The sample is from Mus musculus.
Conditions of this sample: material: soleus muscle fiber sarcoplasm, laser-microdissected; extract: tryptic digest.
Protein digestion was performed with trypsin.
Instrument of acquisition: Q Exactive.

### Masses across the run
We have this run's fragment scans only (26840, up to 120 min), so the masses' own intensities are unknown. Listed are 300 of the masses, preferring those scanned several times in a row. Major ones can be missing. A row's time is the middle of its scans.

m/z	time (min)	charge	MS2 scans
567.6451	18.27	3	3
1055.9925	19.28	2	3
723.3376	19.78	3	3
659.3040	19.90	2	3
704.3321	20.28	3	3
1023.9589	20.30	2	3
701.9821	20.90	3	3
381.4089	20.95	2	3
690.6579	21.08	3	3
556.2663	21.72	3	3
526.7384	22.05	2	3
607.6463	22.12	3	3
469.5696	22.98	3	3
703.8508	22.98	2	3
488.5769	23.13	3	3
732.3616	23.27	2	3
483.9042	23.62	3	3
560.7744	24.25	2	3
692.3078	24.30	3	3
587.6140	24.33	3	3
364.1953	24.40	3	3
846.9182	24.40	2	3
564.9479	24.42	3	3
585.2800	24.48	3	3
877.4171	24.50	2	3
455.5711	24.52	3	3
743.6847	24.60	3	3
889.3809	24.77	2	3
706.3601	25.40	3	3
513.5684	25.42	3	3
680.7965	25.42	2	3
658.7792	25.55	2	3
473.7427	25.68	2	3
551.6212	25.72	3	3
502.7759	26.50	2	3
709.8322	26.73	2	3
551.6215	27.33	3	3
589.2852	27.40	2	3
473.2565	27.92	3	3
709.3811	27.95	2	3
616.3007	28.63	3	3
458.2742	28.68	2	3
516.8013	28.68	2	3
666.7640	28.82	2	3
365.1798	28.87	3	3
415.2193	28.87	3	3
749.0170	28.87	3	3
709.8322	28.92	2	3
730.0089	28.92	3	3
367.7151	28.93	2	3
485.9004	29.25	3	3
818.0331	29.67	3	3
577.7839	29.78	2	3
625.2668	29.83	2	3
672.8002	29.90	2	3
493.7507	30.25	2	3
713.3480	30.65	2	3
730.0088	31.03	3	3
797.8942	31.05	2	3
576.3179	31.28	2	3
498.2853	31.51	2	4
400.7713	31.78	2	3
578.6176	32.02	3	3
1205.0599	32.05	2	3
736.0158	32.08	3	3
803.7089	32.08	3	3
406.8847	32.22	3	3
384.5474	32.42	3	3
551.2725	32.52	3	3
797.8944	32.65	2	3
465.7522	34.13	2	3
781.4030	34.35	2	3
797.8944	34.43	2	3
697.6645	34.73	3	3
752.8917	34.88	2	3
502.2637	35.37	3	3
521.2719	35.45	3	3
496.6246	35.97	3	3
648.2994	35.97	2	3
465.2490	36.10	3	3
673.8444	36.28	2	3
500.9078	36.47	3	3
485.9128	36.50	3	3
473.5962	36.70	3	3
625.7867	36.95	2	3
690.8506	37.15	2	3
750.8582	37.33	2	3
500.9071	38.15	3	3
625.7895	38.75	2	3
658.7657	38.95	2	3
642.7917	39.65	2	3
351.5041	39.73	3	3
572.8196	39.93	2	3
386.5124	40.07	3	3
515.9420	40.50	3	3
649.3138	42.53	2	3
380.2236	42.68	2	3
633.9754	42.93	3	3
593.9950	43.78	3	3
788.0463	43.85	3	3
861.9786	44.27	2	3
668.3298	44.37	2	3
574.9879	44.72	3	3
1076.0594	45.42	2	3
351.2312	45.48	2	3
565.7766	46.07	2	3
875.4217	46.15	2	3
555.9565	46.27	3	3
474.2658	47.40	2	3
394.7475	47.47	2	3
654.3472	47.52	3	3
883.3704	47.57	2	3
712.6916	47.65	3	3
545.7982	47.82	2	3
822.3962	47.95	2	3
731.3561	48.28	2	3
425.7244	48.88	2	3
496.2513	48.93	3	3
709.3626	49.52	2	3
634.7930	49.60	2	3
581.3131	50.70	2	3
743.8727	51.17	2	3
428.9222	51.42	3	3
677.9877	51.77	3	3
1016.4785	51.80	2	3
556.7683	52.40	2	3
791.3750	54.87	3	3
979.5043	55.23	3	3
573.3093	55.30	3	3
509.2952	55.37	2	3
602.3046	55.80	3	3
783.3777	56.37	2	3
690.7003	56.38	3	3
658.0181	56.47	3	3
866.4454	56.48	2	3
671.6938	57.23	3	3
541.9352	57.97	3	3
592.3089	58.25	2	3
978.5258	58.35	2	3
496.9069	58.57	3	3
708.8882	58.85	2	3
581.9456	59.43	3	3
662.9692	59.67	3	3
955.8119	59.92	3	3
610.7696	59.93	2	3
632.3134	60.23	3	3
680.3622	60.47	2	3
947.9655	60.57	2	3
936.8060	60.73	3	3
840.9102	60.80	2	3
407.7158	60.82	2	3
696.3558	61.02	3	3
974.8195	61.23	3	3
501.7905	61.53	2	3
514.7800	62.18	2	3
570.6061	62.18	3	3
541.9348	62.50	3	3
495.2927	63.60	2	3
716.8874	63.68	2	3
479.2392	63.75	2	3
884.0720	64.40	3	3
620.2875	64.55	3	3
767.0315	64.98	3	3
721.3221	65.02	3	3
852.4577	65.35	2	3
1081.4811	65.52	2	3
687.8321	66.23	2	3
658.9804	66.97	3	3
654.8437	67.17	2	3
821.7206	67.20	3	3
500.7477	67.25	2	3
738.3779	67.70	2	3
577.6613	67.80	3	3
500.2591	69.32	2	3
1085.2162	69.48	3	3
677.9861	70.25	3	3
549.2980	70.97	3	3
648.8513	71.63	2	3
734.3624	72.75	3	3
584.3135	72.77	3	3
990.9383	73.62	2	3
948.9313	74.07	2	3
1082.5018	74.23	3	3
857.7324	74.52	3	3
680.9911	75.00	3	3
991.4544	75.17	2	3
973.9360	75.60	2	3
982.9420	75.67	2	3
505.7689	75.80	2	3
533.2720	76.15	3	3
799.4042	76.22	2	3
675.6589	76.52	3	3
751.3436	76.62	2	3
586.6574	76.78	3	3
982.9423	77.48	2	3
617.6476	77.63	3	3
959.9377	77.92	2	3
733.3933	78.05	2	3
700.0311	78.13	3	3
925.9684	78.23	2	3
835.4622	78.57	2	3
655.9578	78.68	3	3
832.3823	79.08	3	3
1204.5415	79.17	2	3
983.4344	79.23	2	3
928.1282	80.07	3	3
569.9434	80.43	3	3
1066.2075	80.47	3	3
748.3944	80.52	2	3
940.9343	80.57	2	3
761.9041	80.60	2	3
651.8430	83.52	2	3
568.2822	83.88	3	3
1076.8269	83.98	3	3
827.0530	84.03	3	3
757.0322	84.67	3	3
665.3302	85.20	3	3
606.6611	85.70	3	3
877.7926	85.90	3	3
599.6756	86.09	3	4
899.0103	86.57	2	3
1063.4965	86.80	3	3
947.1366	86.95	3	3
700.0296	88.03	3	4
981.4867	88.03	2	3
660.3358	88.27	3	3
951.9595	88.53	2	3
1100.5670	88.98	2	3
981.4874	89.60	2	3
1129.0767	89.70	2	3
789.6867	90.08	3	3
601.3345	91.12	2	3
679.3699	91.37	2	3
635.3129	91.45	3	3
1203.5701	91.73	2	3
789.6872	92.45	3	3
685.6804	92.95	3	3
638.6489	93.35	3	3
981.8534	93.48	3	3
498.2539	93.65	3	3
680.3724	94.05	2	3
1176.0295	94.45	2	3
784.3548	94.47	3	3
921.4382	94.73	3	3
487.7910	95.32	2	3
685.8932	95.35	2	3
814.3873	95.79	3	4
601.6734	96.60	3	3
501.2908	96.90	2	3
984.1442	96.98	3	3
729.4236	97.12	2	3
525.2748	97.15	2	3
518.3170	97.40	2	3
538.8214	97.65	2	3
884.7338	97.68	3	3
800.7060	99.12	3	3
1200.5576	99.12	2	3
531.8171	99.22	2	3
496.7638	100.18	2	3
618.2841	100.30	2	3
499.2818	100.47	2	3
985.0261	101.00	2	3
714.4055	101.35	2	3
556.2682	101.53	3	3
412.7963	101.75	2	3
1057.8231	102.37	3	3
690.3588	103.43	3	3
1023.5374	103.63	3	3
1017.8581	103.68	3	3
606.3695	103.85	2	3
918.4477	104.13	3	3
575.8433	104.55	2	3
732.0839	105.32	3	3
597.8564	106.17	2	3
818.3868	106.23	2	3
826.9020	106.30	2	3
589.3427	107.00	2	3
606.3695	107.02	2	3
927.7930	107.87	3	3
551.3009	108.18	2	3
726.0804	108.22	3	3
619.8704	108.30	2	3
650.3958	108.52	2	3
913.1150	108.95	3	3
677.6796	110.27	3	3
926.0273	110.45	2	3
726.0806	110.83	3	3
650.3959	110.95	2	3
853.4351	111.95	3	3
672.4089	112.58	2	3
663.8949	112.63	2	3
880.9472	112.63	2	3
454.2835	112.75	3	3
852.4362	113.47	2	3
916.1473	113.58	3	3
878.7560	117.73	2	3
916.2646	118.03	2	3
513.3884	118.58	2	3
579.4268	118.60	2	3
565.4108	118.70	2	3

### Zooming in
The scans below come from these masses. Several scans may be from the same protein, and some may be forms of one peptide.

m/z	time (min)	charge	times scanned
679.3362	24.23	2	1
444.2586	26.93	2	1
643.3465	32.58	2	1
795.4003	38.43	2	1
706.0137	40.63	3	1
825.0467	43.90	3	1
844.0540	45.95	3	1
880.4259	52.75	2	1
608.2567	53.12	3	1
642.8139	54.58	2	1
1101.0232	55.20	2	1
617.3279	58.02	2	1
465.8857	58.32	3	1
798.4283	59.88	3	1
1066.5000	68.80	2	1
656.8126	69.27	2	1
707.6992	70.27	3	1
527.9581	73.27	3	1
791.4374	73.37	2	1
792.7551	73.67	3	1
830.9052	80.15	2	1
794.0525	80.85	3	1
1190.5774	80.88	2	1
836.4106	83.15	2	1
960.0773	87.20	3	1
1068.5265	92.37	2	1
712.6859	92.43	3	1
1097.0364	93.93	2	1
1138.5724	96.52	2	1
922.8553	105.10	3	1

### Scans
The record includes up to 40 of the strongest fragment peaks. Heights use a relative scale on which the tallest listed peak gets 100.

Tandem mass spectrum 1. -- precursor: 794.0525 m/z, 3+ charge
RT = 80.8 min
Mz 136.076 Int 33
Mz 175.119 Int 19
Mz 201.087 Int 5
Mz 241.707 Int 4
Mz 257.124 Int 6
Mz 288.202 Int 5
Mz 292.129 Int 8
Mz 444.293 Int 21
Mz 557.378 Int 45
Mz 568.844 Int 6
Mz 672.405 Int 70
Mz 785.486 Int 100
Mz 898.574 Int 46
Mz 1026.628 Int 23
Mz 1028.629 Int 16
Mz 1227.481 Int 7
Interpreted peaks: 175.119: y1, 288.202: y2, 444.293: y3, 557.378: y4, 672.405: y5, 785.486: y6, 898.574: y7, 1026.628: y8, 201.087: b2, 568.844: y9-H2O^2, 257.124: int(QQ), 292.129: int(YQ), 136.076: immonium Y
Match: AETEC(cam)QNTEYQQLLDIK(fo)IR - 90%
From: Keratin, type I cytoskeletal 10 (KRT10, P13645, Homo sapiens) (or a close relative), a common contaminant

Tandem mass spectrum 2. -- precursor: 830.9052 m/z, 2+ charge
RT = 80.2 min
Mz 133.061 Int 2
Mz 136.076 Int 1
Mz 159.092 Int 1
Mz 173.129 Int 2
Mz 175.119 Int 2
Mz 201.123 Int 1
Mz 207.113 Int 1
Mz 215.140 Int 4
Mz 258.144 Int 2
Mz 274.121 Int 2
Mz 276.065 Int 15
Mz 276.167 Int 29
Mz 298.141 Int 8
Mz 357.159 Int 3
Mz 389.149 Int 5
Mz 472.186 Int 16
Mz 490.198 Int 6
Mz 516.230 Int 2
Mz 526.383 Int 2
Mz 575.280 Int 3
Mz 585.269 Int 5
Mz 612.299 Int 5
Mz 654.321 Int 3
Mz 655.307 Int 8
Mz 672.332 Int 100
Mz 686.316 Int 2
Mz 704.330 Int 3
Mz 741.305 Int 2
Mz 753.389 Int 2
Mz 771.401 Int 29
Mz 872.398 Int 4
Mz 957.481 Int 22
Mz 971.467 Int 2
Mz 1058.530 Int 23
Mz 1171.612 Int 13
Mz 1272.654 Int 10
Interpreted peaks: 175.119: y1, 276.167: y2, 575.280: y5, 672.332: y6, 771.401: y7, 957.481: y8, 1058.530: y9, 1171.612: y10, 1272.654: y11, 276.065: b2, 389.149: b3, 490.198: b4, 704.330: b6, 654.321: y6-H2O, 655.307: y6-NH3, 753.389: y7-H2O, 472.186: b4-H2O, 585.269: b5-H2O, 686.316: b6-H2O, 872.398: b7-H2O, 971.467: b8-H2O, 215.140: int(LT), 274.121: int(C(cam)L), 159.092: immonium W
Match: DC(cam)LTLTWVPPSDTR - 99%
From: Myomesin-3 (Myom3, A2ABU4)

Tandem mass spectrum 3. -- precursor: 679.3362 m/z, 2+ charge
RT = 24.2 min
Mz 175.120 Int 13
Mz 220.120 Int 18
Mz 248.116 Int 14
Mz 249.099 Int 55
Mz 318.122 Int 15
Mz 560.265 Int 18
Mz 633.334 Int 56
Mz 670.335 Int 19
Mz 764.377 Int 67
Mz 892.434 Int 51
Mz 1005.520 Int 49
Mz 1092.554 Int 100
Interpreted peaks: 175.120: y1, 633.334: y6, 764.377: y7, 892.434: y8, 1005.520: y9, 1092.554: y10, 248.116: b2-H2O, 249.099: b2-NH3, 670.335: precursor-H2O^2
Match: QHSLQMGSSVQR - 99%
From: Myomesin-3 (Myom3, A2ABU4)

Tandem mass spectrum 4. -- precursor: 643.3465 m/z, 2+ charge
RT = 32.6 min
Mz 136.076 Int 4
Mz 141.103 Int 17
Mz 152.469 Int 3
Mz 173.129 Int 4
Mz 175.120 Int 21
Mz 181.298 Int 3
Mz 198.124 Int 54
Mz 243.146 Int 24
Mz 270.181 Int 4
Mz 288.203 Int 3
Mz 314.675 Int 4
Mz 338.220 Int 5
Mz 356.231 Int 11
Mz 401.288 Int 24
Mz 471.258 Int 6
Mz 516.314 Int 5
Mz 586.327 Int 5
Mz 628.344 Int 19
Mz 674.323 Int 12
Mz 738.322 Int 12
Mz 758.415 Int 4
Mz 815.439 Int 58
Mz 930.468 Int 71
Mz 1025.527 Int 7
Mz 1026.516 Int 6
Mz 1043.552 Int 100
Interpreted peaks: 175.120: y1, 288.203: y2, 401.288: y3, 516.314: y4, 758.415: y6, 815.439: y7, 930.468: y8, 1043.552: y9, 586.327: y10^2, 243.146: b2, 356.231: b3, 471.258: b4, 1026.516: y9-NH3, 338.220: b3-H2O
Match: (cam)-GKLDGNQDLIR - 85%
From: Isocitrate dehydrogenase [NADP], mitochondrial (Idh2, P54071)

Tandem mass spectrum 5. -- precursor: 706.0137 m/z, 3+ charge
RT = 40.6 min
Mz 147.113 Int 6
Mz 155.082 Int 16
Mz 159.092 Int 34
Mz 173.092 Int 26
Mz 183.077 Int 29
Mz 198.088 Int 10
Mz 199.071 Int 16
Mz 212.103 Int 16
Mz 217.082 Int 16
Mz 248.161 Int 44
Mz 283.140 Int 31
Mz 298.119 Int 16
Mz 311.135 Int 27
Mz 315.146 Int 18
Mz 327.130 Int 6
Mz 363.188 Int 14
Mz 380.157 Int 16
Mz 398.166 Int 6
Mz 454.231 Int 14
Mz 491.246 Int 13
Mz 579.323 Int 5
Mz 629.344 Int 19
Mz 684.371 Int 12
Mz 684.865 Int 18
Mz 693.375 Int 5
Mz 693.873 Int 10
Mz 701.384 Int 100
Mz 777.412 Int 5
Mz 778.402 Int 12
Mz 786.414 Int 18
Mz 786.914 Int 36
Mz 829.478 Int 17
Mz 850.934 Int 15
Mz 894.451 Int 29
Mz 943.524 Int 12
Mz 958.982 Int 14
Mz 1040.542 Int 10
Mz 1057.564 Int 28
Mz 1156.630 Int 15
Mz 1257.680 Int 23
Interpreted peaks: 147.113: y1, 248.161: y2, 363.188: y3, 491.246: y4, 701.384: y6, 829.478: y7, 943.524: y8, 1057.564: y9, 1156.630: y10, 1257.680: y11, 629.344: y11^2, 693.375: y12^2, 786.414: y13^2, 850.934: y14^2, 894.451: y15^2, 1040.542: y9-NH3, 684.371: y12-H2O^2, 684.865: y12-NH3^2, 777.412: y13-H2O^2, 183.077: b2-H2O, 311.135: b4-H2O, 398.166: b5-H2O, 173.092: a2, 199.071: int(SE-H2O), 217.082: int(SE), 315.146: int(WQ), 454.231: int(PIQD), 159.092: immonium W
Match: EAGASEWQTVNNKPIQDTK - 99%
From: Myomesin-3 (Myom3, A2ABU4)

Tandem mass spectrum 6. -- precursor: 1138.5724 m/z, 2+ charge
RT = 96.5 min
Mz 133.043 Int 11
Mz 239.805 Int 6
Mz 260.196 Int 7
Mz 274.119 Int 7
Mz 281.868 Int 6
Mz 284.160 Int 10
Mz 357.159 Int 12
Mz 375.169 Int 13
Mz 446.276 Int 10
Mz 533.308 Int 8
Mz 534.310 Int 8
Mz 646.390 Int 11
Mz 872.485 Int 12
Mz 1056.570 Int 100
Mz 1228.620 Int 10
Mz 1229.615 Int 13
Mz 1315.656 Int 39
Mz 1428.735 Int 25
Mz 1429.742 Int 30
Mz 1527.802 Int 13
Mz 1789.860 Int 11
Interpreted peaks: 260.196: y2, 446.276: y3, 533.308: y4, 646.390: y5, 872.485: y7, 1056.570: y9, 1228.620: y11, 1315.656: y12, 1428.735: y13, 1527.802: y14, 375.169: b3, 357.159: b3-H2O, 274.119: int(LC(cam)), 133.043: immonium C(cam), 1229.615: y11 13C, 1429.742: y13 13C
Match: TLC(cam)LTC(cam)VISGDPSPEISWLK - 99%
From: Myomesin-3 (Myom3, A2ABU4)

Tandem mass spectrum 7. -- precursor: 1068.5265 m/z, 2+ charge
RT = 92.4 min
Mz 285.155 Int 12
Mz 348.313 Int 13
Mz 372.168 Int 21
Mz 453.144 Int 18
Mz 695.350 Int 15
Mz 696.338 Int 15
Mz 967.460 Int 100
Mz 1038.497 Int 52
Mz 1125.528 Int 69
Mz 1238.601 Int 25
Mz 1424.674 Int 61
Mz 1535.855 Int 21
Interpreted peaks: 696.338: y5, 967.460: y8, 1038.497: y9, 1125.528: y10, 1238.601: y11, 1424.674: y13, 285.155: b3, 695.350: b7-NH3, 372.168: int(NWA)
Match: AVNWAGIGELSAPSSLFEC(cam)K - 90%
From: Myomesin-3 (Myom3, A2ABU4)

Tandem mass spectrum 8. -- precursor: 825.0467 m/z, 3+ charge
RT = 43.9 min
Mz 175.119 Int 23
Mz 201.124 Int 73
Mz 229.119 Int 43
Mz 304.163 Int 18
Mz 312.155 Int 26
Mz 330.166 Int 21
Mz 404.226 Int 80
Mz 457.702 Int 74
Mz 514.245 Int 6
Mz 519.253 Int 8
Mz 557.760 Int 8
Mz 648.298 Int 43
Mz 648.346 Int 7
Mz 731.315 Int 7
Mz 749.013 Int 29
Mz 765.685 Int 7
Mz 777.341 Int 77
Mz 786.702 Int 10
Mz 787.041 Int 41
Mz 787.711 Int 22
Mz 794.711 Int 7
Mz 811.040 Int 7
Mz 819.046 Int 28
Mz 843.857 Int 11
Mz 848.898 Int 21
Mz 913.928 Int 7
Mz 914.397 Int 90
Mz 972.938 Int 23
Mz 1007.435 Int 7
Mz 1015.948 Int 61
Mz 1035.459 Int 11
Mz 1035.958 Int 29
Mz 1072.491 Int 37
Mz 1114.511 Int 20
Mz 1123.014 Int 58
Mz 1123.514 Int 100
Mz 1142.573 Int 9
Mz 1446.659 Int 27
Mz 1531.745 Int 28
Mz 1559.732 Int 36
Interpreted peaks: 175.119: y1, 404.226: y3, 519.253: y4, 648.298: y5, 777.341: y6, 914.397: y7, 457.702: y7^2, 514.245: y8^2, 1114.511: y9, 557.760: y9^2, 843.857: y14^2, 1015.948: y17^2, 1072.491: y18^2, 1123.014: y19^2, 749.013: y19^3, 786.702: y20^3, 229.119: b2, 330.166: b3, 1142.573: b10, 1446.659: b13, 1559.732: b14, 848.898: b15^2, 1035.459: b18^2, 1007.435: y17-NH3^2, 312.155: b3-H2O, 201.124: a2, 1531.745: a14, 819.046: precursor-H2O^3, 1123.514: y19^2 13C
Match: DLTLSTRPEEGC(cam)SLHEEDTQR - 99%
From: Telethonin (Tcap, O70548)

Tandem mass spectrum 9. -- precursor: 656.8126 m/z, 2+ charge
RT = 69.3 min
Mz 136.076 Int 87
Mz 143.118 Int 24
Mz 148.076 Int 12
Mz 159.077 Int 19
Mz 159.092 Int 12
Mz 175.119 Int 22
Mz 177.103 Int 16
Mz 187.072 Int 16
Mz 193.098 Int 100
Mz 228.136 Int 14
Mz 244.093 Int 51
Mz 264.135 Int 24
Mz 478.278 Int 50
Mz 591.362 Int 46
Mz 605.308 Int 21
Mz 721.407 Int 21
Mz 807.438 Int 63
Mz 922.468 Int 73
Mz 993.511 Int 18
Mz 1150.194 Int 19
Interpreted peaks: 175.119: y1, 478.278: y3, 591.362: y4, 807.438: y6, 922.468: y7, 187.072: b2, 244.093: b3, 159.077: a2
Match: DAGFDSEIFK(fo)R - 90%
From: Myomesin-3 (Myom3, A2ABU4)

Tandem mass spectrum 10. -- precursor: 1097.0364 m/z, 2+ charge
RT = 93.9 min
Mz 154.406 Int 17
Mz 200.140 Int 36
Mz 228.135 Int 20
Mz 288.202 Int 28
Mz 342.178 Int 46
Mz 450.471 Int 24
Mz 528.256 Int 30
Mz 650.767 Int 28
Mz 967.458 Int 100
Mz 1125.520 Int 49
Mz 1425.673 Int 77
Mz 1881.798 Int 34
Interpreted peaks: 967.458: y8, 1125.520: y10, 228.135: b2, 342.178: b3, 528.256: b4, 200.140: a2
Match: (cam)-AVNWAGIGELSAPSSLFEC(cam)K - 40%
From: Myomesin-3 (Myom3, A2ABU4), if the peptide is right

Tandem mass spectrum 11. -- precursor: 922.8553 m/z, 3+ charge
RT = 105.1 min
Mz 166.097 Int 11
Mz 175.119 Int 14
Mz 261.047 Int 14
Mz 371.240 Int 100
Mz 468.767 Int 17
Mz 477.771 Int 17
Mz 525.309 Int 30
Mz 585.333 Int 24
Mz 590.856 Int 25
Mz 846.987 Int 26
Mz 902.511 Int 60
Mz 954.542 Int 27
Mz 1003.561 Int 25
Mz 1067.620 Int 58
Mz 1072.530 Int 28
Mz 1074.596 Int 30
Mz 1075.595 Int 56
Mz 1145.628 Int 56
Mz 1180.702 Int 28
Interpreted peaks: 175.119: y1, 371.240: y3, 585.333: y5, 902.511: y8, 1003.561: y9, 1074.596: y10, 1145.628: y11, 954.542: b9, 477.771: b9^2, 1067.620: b10, 1180.702: b11, 590.856: b11^2, 846.987: b16^2, 468.767: b9-H2O^2, 525.309: b10-H2O^2
Match: (cam)-GLLRPSTATLLLEAQAATGFLVDPVR - 35%
From: Plectin (Plec, Q9QXS1), if the peptide is right

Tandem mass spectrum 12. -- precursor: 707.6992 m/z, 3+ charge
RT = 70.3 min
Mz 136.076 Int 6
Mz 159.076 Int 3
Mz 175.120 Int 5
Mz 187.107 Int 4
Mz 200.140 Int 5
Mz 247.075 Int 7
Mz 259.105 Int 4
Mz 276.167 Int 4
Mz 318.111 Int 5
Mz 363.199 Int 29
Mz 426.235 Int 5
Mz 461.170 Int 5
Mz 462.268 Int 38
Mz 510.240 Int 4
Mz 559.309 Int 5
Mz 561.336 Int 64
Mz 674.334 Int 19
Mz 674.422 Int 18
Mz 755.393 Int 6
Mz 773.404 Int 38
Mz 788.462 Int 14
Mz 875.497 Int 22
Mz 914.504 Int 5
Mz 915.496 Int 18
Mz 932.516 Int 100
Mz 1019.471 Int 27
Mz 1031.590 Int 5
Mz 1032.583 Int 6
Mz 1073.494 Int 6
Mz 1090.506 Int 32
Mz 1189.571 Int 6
Interpreted peaks: 175.120: y1, 276.167: y2, 363.199: y3, 462.268: y4, 561.336: y5, 674.422: y6, 788.462: y7, 875.497: y8, 932.516: y9, 1031.590: y10, 559.309: b5, 674.334: b6, 773.404: b7, 1019.471: b9, 510.240: b9^2, 1090.506: b10, 1189.571: b11, 914.504: y9-H2O, 915.496: y9-NH3, 755.393: b7-H2O, 1073.494: b10-NH3, 187.107: int(VS), 247.075: int(MD), 259.105: int(GSN), 318.111: int(MDA), 461.170: int(DVMD)
Match: KTESIDVMDAVGSNIVVSTR - 99%
From: NADH-ubiquinone oxidoreductase 75 kDa subunit, mitochondrial (Ndufs1, Q91VD9)

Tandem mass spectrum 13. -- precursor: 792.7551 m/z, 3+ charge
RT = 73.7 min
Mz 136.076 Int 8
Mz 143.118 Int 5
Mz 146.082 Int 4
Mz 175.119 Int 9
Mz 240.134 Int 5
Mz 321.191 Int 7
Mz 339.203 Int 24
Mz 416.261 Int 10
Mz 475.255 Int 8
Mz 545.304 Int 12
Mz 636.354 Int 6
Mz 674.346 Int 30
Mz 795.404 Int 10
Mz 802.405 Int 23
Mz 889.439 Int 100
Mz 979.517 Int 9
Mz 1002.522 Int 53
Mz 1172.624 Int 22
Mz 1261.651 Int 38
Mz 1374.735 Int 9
Interpreted peaks: 175.119: y1, 416.261: y3, 545.304: y4, 674.346: y5, 802.405: y6, 889.439: y7, 1002.522: y8, 1172.624: y10, 240.134: b2, 339.203: b3, 1261.651: b12, 1374.735: b13, 321.191: b3-H2O
Match: (pyro)-QKVPAQQLQEAGILSQEELQR - 99%
From: Plectin (Plec, Q9QXS1)

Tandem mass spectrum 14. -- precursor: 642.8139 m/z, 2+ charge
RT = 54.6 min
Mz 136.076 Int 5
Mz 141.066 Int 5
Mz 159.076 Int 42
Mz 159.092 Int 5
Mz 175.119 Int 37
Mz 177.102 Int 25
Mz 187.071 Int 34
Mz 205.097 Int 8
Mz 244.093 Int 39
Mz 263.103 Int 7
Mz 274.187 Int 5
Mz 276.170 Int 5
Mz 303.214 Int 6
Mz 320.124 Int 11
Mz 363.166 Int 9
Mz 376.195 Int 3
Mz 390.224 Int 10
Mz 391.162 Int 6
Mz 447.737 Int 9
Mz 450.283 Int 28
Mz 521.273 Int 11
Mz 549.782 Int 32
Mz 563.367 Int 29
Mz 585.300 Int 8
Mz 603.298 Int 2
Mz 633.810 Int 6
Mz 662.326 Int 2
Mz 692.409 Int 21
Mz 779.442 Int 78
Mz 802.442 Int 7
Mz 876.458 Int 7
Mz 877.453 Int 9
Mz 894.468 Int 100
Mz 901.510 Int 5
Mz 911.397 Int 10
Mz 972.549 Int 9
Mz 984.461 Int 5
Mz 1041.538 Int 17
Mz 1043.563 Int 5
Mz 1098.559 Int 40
Compared with scan 9, this peptide measures about 28.00 Da lighter. Shared peaks include scan 9's b2, b3 and y1. Moved by the same mass: scan 9's y3 to 450.283, y4 to 563.367, y6 to 779.442, y7 to 894.468.
Interpreted peaks: 175.119: y1, 303.214: y2, 450.283: y3, 563.367: y4, 692.409: y5, 779.442: y6, 390.224: y6^2, 894.468: y7, 447.737: y7^2, 1041.538: y8, 521.273: y8^2, 1098.559: y9, 549.782: y9^2, 585.300: y10^2, 187.071: b2, 244.093: b3, 391.162: b4, 876.458: y7-H2O, 159.076: a2, 363.166: a4, 633.810: precursor-H2O^2, 177.102: int(GF-CO), 205.097: int(GF), 263.103: int(FD), 276.170: int(FK), 320.124: int(GFD)
Match: DAGFDSEIFKR - 99%
From: Myomesin-3 (Myom3, A2ABU4)

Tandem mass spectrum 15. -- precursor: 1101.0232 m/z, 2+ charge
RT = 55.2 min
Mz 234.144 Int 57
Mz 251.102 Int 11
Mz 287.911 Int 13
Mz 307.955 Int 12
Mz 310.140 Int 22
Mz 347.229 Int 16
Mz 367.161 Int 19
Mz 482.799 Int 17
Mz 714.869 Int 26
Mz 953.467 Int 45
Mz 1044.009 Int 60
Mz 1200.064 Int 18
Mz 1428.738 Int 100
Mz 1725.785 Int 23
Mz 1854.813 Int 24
Interpreted peaks: 234.144: y2, 347.229: y3, 1428.738: y12, 714.869: y12^2, 1725.785: b15, 1854.813: b16, 953.467: y17-NH3^2, 251.102: a2, 310.140: int(PPD), 367.161: int(GPPD)
Match: DYQGPPDPQRVEVEDEISK - 60%
From: Myomesin-3 (Myom3, A2ABU4), if the peptide is right

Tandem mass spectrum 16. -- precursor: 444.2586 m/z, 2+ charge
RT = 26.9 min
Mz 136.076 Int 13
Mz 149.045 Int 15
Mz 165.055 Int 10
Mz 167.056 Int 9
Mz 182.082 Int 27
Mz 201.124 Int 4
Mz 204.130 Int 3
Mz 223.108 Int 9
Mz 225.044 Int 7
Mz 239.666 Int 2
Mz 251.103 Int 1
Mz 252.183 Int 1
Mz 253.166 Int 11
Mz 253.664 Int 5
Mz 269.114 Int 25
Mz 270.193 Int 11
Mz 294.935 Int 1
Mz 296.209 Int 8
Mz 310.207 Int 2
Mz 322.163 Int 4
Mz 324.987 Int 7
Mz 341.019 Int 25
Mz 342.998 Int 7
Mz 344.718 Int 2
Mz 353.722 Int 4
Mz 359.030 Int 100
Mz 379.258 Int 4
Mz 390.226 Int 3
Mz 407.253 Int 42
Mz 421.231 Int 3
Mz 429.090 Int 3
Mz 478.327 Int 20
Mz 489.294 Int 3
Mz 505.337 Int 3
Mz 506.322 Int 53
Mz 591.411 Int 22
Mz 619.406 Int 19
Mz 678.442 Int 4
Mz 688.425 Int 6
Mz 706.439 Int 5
Interpreted peaks: 182.082: y1, 269.114: y2, 270.193: b2, 407.253: b3, 506.322: b4, 253.664: b4^2, 619.406: b5, 310.207: b5^2, 706.439: b6, 353.722: b6^2, 251.103: y2-H2O, 252.183: b2-H2O, 253.166: b2-NH3, 390.226: b3-NH3, 489.294: b4-NH3, 688.425: b6-H2O, 344.718: b6-H2O^2, 379.258: a3, 478.327: a4, 591.411: a5, 678.442: a6, 201.124: int(IS), 136.076: immonium Y
Match: IRHVISY - 98%
From: Cytochrome b-c1 complex subunit 8 (Uqcrq, Q9CQ69)

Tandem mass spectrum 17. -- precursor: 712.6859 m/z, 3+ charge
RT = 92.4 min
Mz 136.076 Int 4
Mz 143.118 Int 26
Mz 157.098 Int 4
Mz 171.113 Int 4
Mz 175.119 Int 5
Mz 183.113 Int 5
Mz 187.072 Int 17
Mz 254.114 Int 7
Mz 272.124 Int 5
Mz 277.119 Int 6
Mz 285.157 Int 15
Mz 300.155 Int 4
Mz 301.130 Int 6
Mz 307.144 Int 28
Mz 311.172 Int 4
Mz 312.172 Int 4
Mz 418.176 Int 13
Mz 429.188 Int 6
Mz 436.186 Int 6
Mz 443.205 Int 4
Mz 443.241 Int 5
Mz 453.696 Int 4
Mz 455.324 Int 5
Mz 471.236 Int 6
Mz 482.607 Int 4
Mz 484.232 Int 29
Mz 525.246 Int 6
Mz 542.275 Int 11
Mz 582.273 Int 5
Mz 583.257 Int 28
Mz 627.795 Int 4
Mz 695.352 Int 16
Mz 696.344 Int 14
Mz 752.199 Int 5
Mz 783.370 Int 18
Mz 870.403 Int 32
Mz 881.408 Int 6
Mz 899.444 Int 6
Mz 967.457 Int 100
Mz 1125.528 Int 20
The same neutral mass as scan 7, at another charge and at about the same time. Recurring here: scan 7's b3, y5, y8 and y10.
Interpreted peaks: 307.144: y2, 436.186: y3, 583.257: y4, 696.344: y5, 783.370: y6, 870.403: y7, 967.457: y8, 484.232: y8^2, 1125.528: y10, 171.113: b2, 285.157: b3, 471.236: b4, 542.275: b5, 418.176: y3-H2O, 525.246: b5-NH3, 582.273: b6-NH3, 695.352: b7-NH3, 143.118: a2, 443.241: a4, 187.072: int(GE), 254.114: int(PSS-H2O), 272.124: int(PSS), 277.119: int(FE), 300.155: int(IGE), 301.130: int(NW), 429.188: int(NWAG)
Match: AVNWAGIGELSAPSSLFEC(cam)K - 99%
From: Myomesin-3 (Myom3, A2ABU4)

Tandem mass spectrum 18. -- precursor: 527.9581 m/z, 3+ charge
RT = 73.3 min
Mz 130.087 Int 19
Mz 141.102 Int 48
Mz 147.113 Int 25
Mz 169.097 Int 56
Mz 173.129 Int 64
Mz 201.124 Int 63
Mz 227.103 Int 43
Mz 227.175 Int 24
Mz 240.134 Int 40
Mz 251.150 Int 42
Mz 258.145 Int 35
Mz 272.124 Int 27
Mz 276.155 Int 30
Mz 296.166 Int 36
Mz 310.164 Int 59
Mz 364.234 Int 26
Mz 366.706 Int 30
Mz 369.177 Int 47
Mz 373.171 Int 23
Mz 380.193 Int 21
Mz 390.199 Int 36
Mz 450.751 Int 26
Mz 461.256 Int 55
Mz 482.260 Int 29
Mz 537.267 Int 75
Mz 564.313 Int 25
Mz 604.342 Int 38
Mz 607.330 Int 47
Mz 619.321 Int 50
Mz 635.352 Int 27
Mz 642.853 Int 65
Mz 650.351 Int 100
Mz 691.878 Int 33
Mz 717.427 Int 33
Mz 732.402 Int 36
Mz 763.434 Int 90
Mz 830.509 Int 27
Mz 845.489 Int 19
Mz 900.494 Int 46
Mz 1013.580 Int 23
Interpreted peaks: 147.113: y1, 276.155: y2, 390.199: y3, 537.267: y4, 650.351: y5, 763.434: y6, 900.494: y7, 450.751: y7^2, 1013.580: y8, 607.330: y10^2, 642.853: y11^2, 461.256: y12^3, 201.124: b2, 130.087: y1-NH3, 258.145: y2-H2O, 373.171: y3-NH3, 173.129: a2, 141.102: int(PA-CO), 169.097: int(PA), 227.175: int(LI), 240.134: int(PAA), 251.150: int(LH), 272.124: int(AAE), 364.234: int(LHL), 369.177: int(PAAE), 380.193: int(ELH), 482.260: int(PAAEL), 619.321: int(PAAELH)
Match: LSPAAELHLIFNEK - 99%
From: Myomesin-3 (Myom3, A2ABU4)

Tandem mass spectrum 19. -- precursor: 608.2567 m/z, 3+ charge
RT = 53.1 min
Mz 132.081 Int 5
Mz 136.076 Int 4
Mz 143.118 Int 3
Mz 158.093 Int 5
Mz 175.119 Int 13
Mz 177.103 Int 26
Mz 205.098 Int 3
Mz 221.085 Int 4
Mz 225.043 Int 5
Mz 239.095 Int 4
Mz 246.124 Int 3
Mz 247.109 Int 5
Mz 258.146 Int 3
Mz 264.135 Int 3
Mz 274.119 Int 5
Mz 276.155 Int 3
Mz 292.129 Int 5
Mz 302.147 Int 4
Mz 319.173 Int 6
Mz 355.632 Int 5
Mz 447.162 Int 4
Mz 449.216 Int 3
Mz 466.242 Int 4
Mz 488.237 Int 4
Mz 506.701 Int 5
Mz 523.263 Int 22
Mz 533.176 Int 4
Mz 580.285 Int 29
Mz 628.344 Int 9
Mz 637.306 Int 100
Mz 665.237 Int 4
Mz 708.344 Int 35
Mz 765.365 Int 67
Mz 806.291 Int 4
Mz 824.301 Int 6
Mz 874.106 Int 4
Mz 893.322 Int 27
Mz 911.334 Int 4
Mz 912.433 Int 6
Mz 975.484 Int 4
Interpreted peaks: 175.119: y1, 319.173: y3, 466.242: y4, 523.263: y5, 580.285: y6, 637.306: y7, 708.344: y8, 765.365: y9, 912.433: y10, 205.098: b1, 292.129: b2, 824.301: b9, 911.334: b10, 158.093: y1-NH3, 302.147: y3-NH3, 449.216: y4-NH3, 274.119: b2-H2O, 806.291: b9-H2O, 893.322: b10-H2O, 177.103: a1, 264.135: a2
Match: (cam)-FSSC(cam)GGGGGSFGAGGGFGSR - 85%
From: Keratin, type II cytoskeletal 1 (KRT1, P04264, Homo sapiens) (or a close relative), a common contaminant

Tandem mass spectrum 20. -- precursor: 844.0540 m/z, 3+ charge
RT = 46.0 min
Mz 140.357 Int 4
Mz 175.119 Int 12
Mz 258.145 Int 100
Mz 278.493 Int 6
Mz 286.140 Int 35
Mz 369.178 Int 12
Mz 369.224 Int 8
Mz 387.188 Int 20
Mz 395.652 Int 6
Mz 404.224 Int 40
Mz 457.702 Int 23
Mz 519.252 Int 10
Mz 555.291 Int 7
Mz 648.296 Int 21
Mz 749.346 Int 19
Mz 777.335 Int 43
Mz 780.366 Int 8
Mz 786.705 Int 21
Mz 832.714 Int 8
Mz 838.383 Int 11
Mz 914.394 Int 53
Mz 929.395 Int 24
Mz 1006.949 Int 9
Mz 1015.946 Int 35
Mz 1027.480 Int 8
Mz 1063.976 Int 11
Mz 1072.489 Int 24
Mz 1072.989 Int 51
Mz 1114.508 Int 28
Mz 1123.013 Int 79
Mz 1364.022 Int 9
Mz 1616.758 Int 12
Relative to scan 8, the neutral mass is about 57.02 Da heavier. The peaks in common include scan 8's y6, y7, y7^2, y9, y17^2, y18^2, y19^2 and y20^3. Shifted by that mass, divided by the ion's charge: that scan's b2 to 286.140, b3 to 387.188, b14 to 1616.758, b18^2 to 1063.976.
Interpreted peaks: 175.119: y1, 404.224: y3, 519.252: y4, 648.296: y5, 777.335: y6, 914.394: y7, 457.702: y7^2, 1027.480: y8, 1114.508: y9, 1015.946: y17^2, 1072.489: y18^2, 1123.013: y19^2, 786.705: y20^3, 286.140: b2, 387.188: b3, 1616.758: b14, 1063.976: b18^2, 1006.949: y17-H2O^2, 369.178: b3-H2O, 258.145: a2, 838.383: precursor-NH3^3, 1072.989: y18^2 13C
Match: (cam)-DLTLSTRPEEGC(cam)SLHEEDTQR - 65%
From: Telethonin (Tcap, O70548), if the peptide is right

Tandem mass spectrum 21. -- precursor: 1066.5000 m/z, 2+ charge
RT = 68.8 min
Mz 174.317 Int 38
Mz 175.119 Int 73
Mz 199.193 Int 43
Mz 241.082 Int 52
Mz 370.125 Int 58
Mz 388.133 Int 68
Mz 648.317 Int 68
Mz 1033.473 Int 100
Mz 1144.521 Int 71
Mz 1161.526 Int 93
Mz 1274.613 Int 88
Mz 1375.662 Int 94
Interpreted peaks: 175.119: y1, 648.317: y5, 1033.473: y8, 1161.526: y9, 1274.613: y10, 1375.662: y11, 388.133: b3, 241.082: b2-H2O, 370.125: b3-H2O
Match: EEELQQTLQQEQNMLDR - 90%
From: Plectin (Plec, Q9QXS1)

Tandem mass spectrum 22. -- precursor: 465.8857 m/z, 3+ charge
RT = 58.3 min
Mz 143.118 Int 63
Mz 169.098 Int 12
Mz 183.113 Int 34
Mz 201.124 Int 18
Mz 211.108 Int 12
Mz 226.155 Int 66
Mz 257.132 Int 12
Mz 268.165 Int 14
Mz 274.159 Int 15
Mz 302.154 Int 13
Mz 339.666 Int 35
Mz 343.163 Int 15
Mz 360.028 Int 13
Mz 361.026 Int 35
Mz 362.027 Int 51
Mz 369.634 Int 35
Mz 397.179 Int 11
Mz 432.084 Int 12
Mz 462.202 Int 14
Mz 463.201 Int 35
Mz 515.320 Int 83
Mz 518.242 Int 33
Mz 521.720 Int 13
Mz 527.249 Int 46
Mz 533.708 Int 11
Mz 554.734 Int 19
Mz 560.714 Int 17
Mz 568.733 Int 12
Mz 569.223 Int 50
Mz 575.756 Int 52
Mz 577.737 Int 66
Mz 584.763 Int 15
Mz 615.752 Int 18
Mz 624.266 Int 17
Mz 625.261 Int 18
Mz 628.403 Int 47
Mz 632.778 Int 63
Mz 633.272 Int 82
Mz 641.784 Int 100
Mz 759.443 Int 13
Interpreted peaks: none made
Match: unknown

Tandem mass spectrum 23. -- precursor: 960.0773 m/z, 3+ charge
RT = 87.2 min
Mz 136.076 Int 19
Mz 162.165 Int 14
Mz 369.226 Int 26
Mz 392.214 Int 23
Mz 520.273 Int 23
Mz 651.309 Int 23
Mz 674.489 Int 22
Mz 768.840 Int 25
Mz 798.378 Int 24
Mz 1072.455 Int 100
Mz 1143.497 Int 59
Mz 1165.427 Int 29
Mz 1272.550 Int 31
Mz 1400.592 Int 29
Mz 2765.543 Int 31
Interpreted peaks: 392.214: y4, 520.273: y5, 651.309: y6, 798.378: y7, 1072.455: y9, 1143.497: y10, 1400.592: y13, 1165.427: b12, 136.076: immonium Y
Match: GTGGDSGPEEDYLSLGAEAC(cam)NFMQSSAK - 90%
From: Synaptopodin-2 (Synpo2, Q91YE8)

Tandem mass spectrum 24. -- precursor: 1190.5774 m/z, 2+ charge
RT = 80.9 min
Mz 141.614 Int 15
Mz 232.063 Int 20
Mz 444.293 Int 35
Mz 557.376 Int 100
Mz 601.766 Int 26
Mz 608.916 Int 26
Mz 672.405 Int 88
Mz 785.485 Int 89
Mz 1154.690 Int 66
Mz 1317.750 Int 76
Interpreted peaks: 444.293: y3, 557.376: y4, 672.405: y5, 785.485: y6, 1154.690: y9, 1317.750: y10
Match: AETEC(cam)QNTEYQQLLDIK(fo)IR - 40%
From: Keratin, type I cytoskeletal 10 (KRT10, P13645, Homo sapiens) (or a close relative), a common contaminant, if the peptide is right

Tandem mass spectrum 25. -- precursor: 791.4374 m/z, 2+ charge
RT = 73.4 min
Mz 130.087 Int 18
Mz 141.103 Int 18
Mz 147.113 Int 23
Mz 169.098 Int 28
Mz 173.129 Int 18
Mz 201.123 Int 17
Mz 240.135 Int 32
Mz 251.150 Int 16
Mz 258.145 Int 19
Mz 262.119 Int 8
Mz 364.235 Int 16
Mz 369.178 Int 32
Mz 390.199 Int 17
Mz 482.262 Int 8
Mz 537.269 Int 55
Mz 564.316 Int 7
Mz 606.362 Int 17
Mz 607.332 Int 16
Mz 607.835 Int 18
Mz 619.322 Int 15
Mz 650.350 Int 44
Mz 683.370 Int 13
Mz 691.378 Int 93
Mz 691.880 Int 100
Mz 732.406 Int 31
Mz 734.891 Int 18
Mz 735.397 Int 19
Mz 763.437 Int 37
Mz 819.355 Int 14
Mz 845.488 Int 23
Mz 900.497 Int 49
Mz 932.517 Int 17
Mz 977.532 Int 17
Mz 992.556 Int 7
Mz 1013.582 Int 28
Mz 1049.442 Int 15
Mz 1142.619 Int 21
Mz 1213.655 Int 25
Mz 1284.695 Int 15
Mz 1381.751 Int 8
Same neutral mass as scan 18, at another charge and at about the same time. Shared peaks include that scan's y1, y3, y4, y5, y6, y7, y8 and y10^2.
Interpreted peaks: 147.113: y1, 390.199: y3, 537.269: y4, 650.350: y5, 763.437: y6, 900.497: y7, 1013.582: y8, 1142.619: y9, 1213.655: y10, 607.332: y10^2, 1284.695: y11, 1381.751: y12, 691.378: y12^2, 734.891: y13^2, 201.123: b2, 932.517: b9, 130.087: y1-NH3, 258.145: y2-H2O, 173.129: a2, 141.103: int(PA-CO), 169.098: int(PA), 240.135: int(PAA), 251.150: int(LH), 262.119: int(FN), 364.235: int(LHL), 369.178: int(PAAE), 482.262: int(PAAEL), 619.322: int(PAAELH), 607.835: y10^2 13C, 691.880: y12^2 13C, 735.397: y13^2 13C
Match: LSPAAELHLIFNEK - 99%
From: Myomesin-3 (Myom3, A2ABU4)

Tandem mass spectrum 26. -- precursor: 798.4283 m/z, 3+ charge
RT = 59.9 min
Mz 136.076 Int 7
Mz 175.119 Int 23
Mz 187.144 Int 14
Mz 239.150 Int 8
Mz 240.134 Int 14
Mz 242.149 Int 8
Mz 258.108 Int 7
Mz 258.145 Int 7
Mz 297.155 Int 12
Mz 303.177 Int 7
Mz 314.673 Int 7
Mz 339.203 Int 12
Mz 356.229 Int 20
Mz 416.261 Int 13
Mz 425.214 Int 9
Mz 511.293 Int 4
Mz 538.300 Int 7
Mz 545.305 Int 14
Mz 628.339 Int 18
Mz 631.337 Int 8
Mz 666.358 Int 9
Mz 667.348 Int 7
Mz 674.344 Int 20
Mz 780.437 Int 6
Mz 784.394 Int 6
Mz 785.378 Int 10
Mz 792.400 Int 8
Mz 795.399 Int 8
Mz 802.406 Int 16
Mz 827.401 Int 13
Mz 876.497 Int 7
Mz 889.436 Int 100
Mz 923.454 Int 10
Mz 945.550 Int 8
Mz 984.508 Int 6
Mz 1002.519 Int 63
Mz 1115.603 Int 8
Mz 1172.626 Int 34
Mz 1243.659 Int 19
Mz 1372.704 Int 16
Compared with scan 13, the neutral mass is about 17.02 Da heavier. Recurring here: that scan's y1, y3, y4, y5, y6, y7, y8 and y10. Shifted by that mass: that scan's b3 to 356.229.
Interpreted peaks: 175.119: y1, 303.177: y2, 416.261: y3, 545.305: y4, 674.344: y5, 802.406: y6, 889.436: y7, 1002.519: y8, 1115.603: y9, 1172.626: y10, 1243.659: y11, 1372.704: y12, 356.229: b3, 780.437: b7, 511.293: b9^2, 784.394: y6-H2O, 785.378: y6-NH3, 984.508: y8-H2O, 239.150: b2-H2O, 240.134: b2-NH3, 339.203: b3-NH3, 876.497: b8-NH3, 242.149: int(QL), 258.108: int(QE), 297.155: int(PAQ), 425.214: int(PAQQ), 538.300: int(PAQQL), 666.358: int(PAQQLQ)
Match: QKVPAQQLQEAGILSQEELQR - 99%
From: Plectin (Plec, Q9QXS1)

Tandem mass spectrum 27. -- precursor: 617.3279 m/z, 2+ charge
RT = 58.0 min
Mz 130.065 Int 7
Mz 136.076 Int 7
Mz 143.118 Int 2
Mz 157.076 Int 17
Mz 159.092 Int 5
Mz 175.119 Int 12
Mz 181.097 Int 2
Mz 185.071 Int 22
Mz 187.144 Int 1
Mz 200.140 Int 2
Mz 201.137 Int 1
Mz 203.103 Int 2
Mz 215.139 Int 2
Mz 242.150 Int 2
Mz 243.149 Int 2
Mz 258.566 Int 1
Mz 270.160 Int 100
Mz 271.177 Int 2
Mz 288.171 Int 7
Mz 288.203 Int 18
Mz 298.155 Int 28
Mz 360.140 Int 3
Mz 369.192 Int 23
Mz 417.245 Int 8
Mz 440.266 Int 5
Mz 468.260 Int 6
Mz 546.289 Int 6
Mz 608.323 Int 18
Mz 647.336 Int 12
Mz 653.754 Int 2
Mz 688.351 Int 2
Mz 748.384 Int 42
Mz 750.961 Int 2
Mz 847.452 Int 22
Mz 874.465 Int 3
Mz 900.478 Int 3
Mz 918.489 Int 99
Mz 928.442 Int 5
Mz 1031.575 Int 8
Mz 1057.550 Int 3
Interpreted peaks: none made
Match: unknown

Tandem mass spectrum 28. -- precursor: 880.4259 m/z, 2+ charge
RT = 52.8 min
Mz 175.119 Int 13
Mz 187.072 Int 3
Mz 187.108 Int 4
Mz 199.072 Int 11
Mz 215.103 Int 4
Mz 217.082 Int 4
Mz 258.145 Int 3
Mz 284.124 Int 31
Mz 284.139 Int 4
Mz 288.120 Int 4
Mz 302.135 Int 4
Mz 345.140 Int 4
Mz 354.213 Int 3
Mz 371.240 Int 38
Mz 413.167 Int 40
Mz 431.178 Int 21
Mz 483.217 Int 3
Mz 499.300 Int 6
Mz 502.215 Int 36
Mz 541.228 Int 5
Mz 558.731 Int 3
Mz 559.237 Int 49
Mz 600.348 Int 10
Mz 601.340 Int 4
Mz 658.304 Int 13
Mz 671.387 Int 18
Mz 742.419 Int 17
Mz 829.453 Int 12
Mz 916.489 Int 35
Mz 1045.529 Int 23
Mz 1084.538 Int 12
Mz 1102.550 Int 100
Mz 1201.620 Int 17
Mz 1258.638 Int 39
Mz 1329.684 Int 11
Interpreted peaks: 175.119: y1, 371.240: y3, 499.300: y4, 600.348: y5, 671.387: y6, 742.419: y7, 829.453: y8, 916.489: y9, 1045.529: y10, 1102.550: y11, 1201.620: y12, 1258.638: y13, 1329.684: y14, 215.103: b2, 302.135: b3, 431.178: b4, 502.215: b5, 559.237: b6, 658.304: b7, 354.213: y3-NH3, 1084.538: y11-H2O, 284.124: b3-H2O, 413.167: b4-H2O, 541.228: b6-H2O, 187.108: a2, 187.072: int(GE), 199.072: int(SE-H2O), 217.082: int(SE), 288.120: int(SEA), 345.140: int(SEAG)
Match: (fo)-SVSEAGVGESSAATQPVR - 85%
From: Myomesin-3 (Myom3, A2ABU4)

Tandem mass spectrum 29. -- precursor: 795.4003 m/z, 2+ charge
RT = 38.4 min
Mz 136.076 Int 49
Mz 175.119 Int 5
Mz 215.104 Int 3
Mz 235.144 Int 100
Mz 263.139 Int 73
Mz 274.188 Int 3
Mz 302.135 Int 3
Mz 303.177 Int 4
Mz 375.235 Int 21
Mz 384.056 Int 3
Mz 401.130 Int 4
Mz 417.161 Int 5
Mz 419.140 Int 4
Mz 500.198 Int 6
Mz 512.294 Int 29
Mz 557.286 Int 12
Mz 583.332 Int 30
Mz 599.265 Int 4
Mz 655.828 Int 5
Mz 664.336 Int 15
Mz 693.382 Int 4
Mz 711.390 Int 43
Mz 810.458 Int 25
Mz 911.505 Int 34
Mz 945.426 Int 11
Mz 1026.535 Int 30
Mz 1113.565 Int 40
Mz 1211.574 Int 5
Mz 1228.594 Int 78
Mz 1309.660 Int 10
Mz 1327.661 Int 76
Interpreted peaks: 175.119: y1, 274.188: y2, 375.235: y3, 512.294: y4, 583.332: y5, 711.390: y6, 810.458: y7, 911.505: y8, 1026.535: y9, 1113.565: y10, 557.286: y10^2, 1228.594: y11, 1327.661: y12, 664.336: y12^2, 263.139: b2, 693.382: y6-H2O, 1211.574: y11-NH3, 1309.660: y12-H2O, 235.144: a2, 215.104: int(VD), 302.135: int(VDS), 417.161: int(VDSD), 419.140: int(DSDT), 136.076: immonium Y
Match: YVVDSDTVQAHTVR - 99%
From: Synaptopodin-2 (Synpo2, Q91YE8)

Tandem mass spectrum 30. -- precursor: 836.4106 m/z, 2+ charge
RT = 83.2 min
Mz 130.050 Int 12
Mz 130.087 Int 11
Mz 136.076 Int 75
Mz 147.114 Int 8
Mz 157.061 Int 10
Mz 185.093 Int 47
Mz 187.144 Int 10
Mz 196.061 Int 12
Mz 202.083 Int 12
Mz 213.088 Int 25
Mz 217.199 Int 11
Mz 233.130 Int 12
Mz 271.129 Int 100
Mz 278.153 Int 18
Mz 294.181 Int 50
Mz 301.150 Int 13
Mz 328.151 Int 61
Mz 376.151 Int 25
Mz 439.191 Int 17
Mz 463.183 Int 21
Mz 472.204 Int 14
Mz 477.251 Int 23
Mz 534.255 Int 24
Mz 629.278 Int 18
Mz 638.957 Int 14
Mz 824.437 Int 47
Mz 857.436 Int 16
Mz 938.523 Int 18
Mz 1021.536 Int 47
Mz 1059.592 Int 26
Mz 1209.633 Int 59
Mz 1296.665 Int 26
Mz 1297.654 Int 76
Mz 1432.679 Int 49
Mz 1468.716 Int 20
Interpreted peaks: 147.114: y1, 278.153: y2, 477.251: y4, 824.437: y7, 1209.633: y11, 1296.665: y12, 213.088: b2, 376.151: b3, 463.183: b4, 130.087: y1-NH3, 1021.536: y9-NH3, 185.093: a2, 136.076: immonium Y
Match: DPYSGNTISLFQAMK - 85%
From: Plectin (Plec, Q9QXS1)

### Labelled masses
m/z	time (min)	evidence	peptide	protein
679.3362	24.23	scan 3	QHSLQMGSSVQR	Myom3
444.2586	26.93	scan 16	IRHVISY	Uqcrq
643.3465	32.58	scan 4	(cam)-GKLDGNQDLIR	Idh2
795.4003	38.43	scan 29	YVVDSDTVQAHTVR	Synpo2
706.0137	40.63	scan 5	EAGASEWQTVNNKPIQDTK	Myom3
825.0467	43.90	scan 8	DLTLSTRPEEGC(cam)SLHEEDTQR	Tcap
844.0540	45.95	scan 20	(cam)-DLTLSTRPEEGC(cam)SLHEEDTQR (uncertain)	Tcap, if the peptide is right
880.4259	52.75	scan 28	(fo)-SVSEAGVGESSAATQPVR	Myom3
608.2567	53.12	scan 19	(cam)-FSSC(cam)GGGGGSFGAGGGFGSR	KRT1 of Homo sapiens (or a close relative), a contaminant
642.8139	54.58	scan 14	DAGFDSEIFKR	Myom3
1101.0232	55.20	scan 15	DYQGPPDPQRVEVEDEISK (uncertain)	Myom3, if the peptide is right
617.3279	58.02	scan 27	not assigned	-
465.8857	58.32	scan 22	not assigned	-
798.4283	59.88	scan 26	QKVPAQQLQEAGILSQEELQR	Plec
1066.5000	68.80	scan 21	EEELQQTLQQEQNMLDR	Plec
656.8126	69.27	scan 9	DAGFDSEIFK(fo)R	Myom3
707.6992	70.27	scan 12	KTESIDVMDAVGSNIVVSTR	Ndufs1
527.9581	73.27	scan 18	LSPAAELHLIFNEK	Myom3
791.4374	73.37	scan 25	LSPAAELHLIFNEK	Myom3
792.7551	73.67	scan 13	(pyro)-QKVPAQQLQEAGILSQEELQR	Plec
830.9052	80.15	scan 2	DC(cam)LTLTWVPPSDTR	Myom3
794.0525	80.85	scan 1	AETEC(cam)QNTEYQQLLDIK(fo)IR	KRT10 of Homo sapiens (or a close relative), a contaminant
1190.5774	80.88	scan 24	AETEC(cam)QNTEYQQLLDIK(fo)IR (only a guess)	KRT10 of Homo sapiens (or a close relative), a contaminant, if the peptide is right
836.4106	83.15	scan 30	DPYSGNTISLFQAMK	Plec
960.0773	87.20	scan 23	GTGGDSGPEEDYLSLGAEAC(cam)NFMQSSAK	Synpo2
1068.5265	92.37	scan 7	AVNWAGIGELSAPSSLFEC(cam)K	Myom3
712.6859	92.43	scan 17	AVNWAGIGELSAPSSLFEC(cam)K	Myom3
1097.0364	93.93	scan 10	(cam)-AVNWAGIGELSAPSSLFEC(cam)K (only a guess)	Myom3, if the peptide is right
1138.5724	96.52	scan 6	TLC(cam)LTC(cam)VISGDPSPEISWLK	Myom3
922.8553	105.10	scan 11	(cam)-GLLRPSTATLLLEAQAATGFLVDPVR (only a guess)	Plec, if the peptide is right

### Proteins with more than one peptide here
- Scans 2, 3, 5, 6, 7, 9, 14, 17, 18, 25 and 28: 8 peptides of Myomesin-3 (Myom3, A2ABU4). These scans cover residues 37-48, 254-264, 388-401, 641-659, 677-694, 778-797, 1033-1046 and 1353-1372 of its 1439 residues. Scans 10 and 15 may belong here too.
- Scans 13, 21, 26 and 30: 3 peptides of Plectin (Plec, Q9QXS1). These scans cover residues 2207-2223, 2795-2815 and 3582-3596 of its 4691 residues. Scan 11 may belong here too.
- Scans 23 and 29: 2 peptides of Synaptopodin-2 (Synpo2, Q91YE8). These scans cover residues 714-741 and 879-892 of its 1087 residues.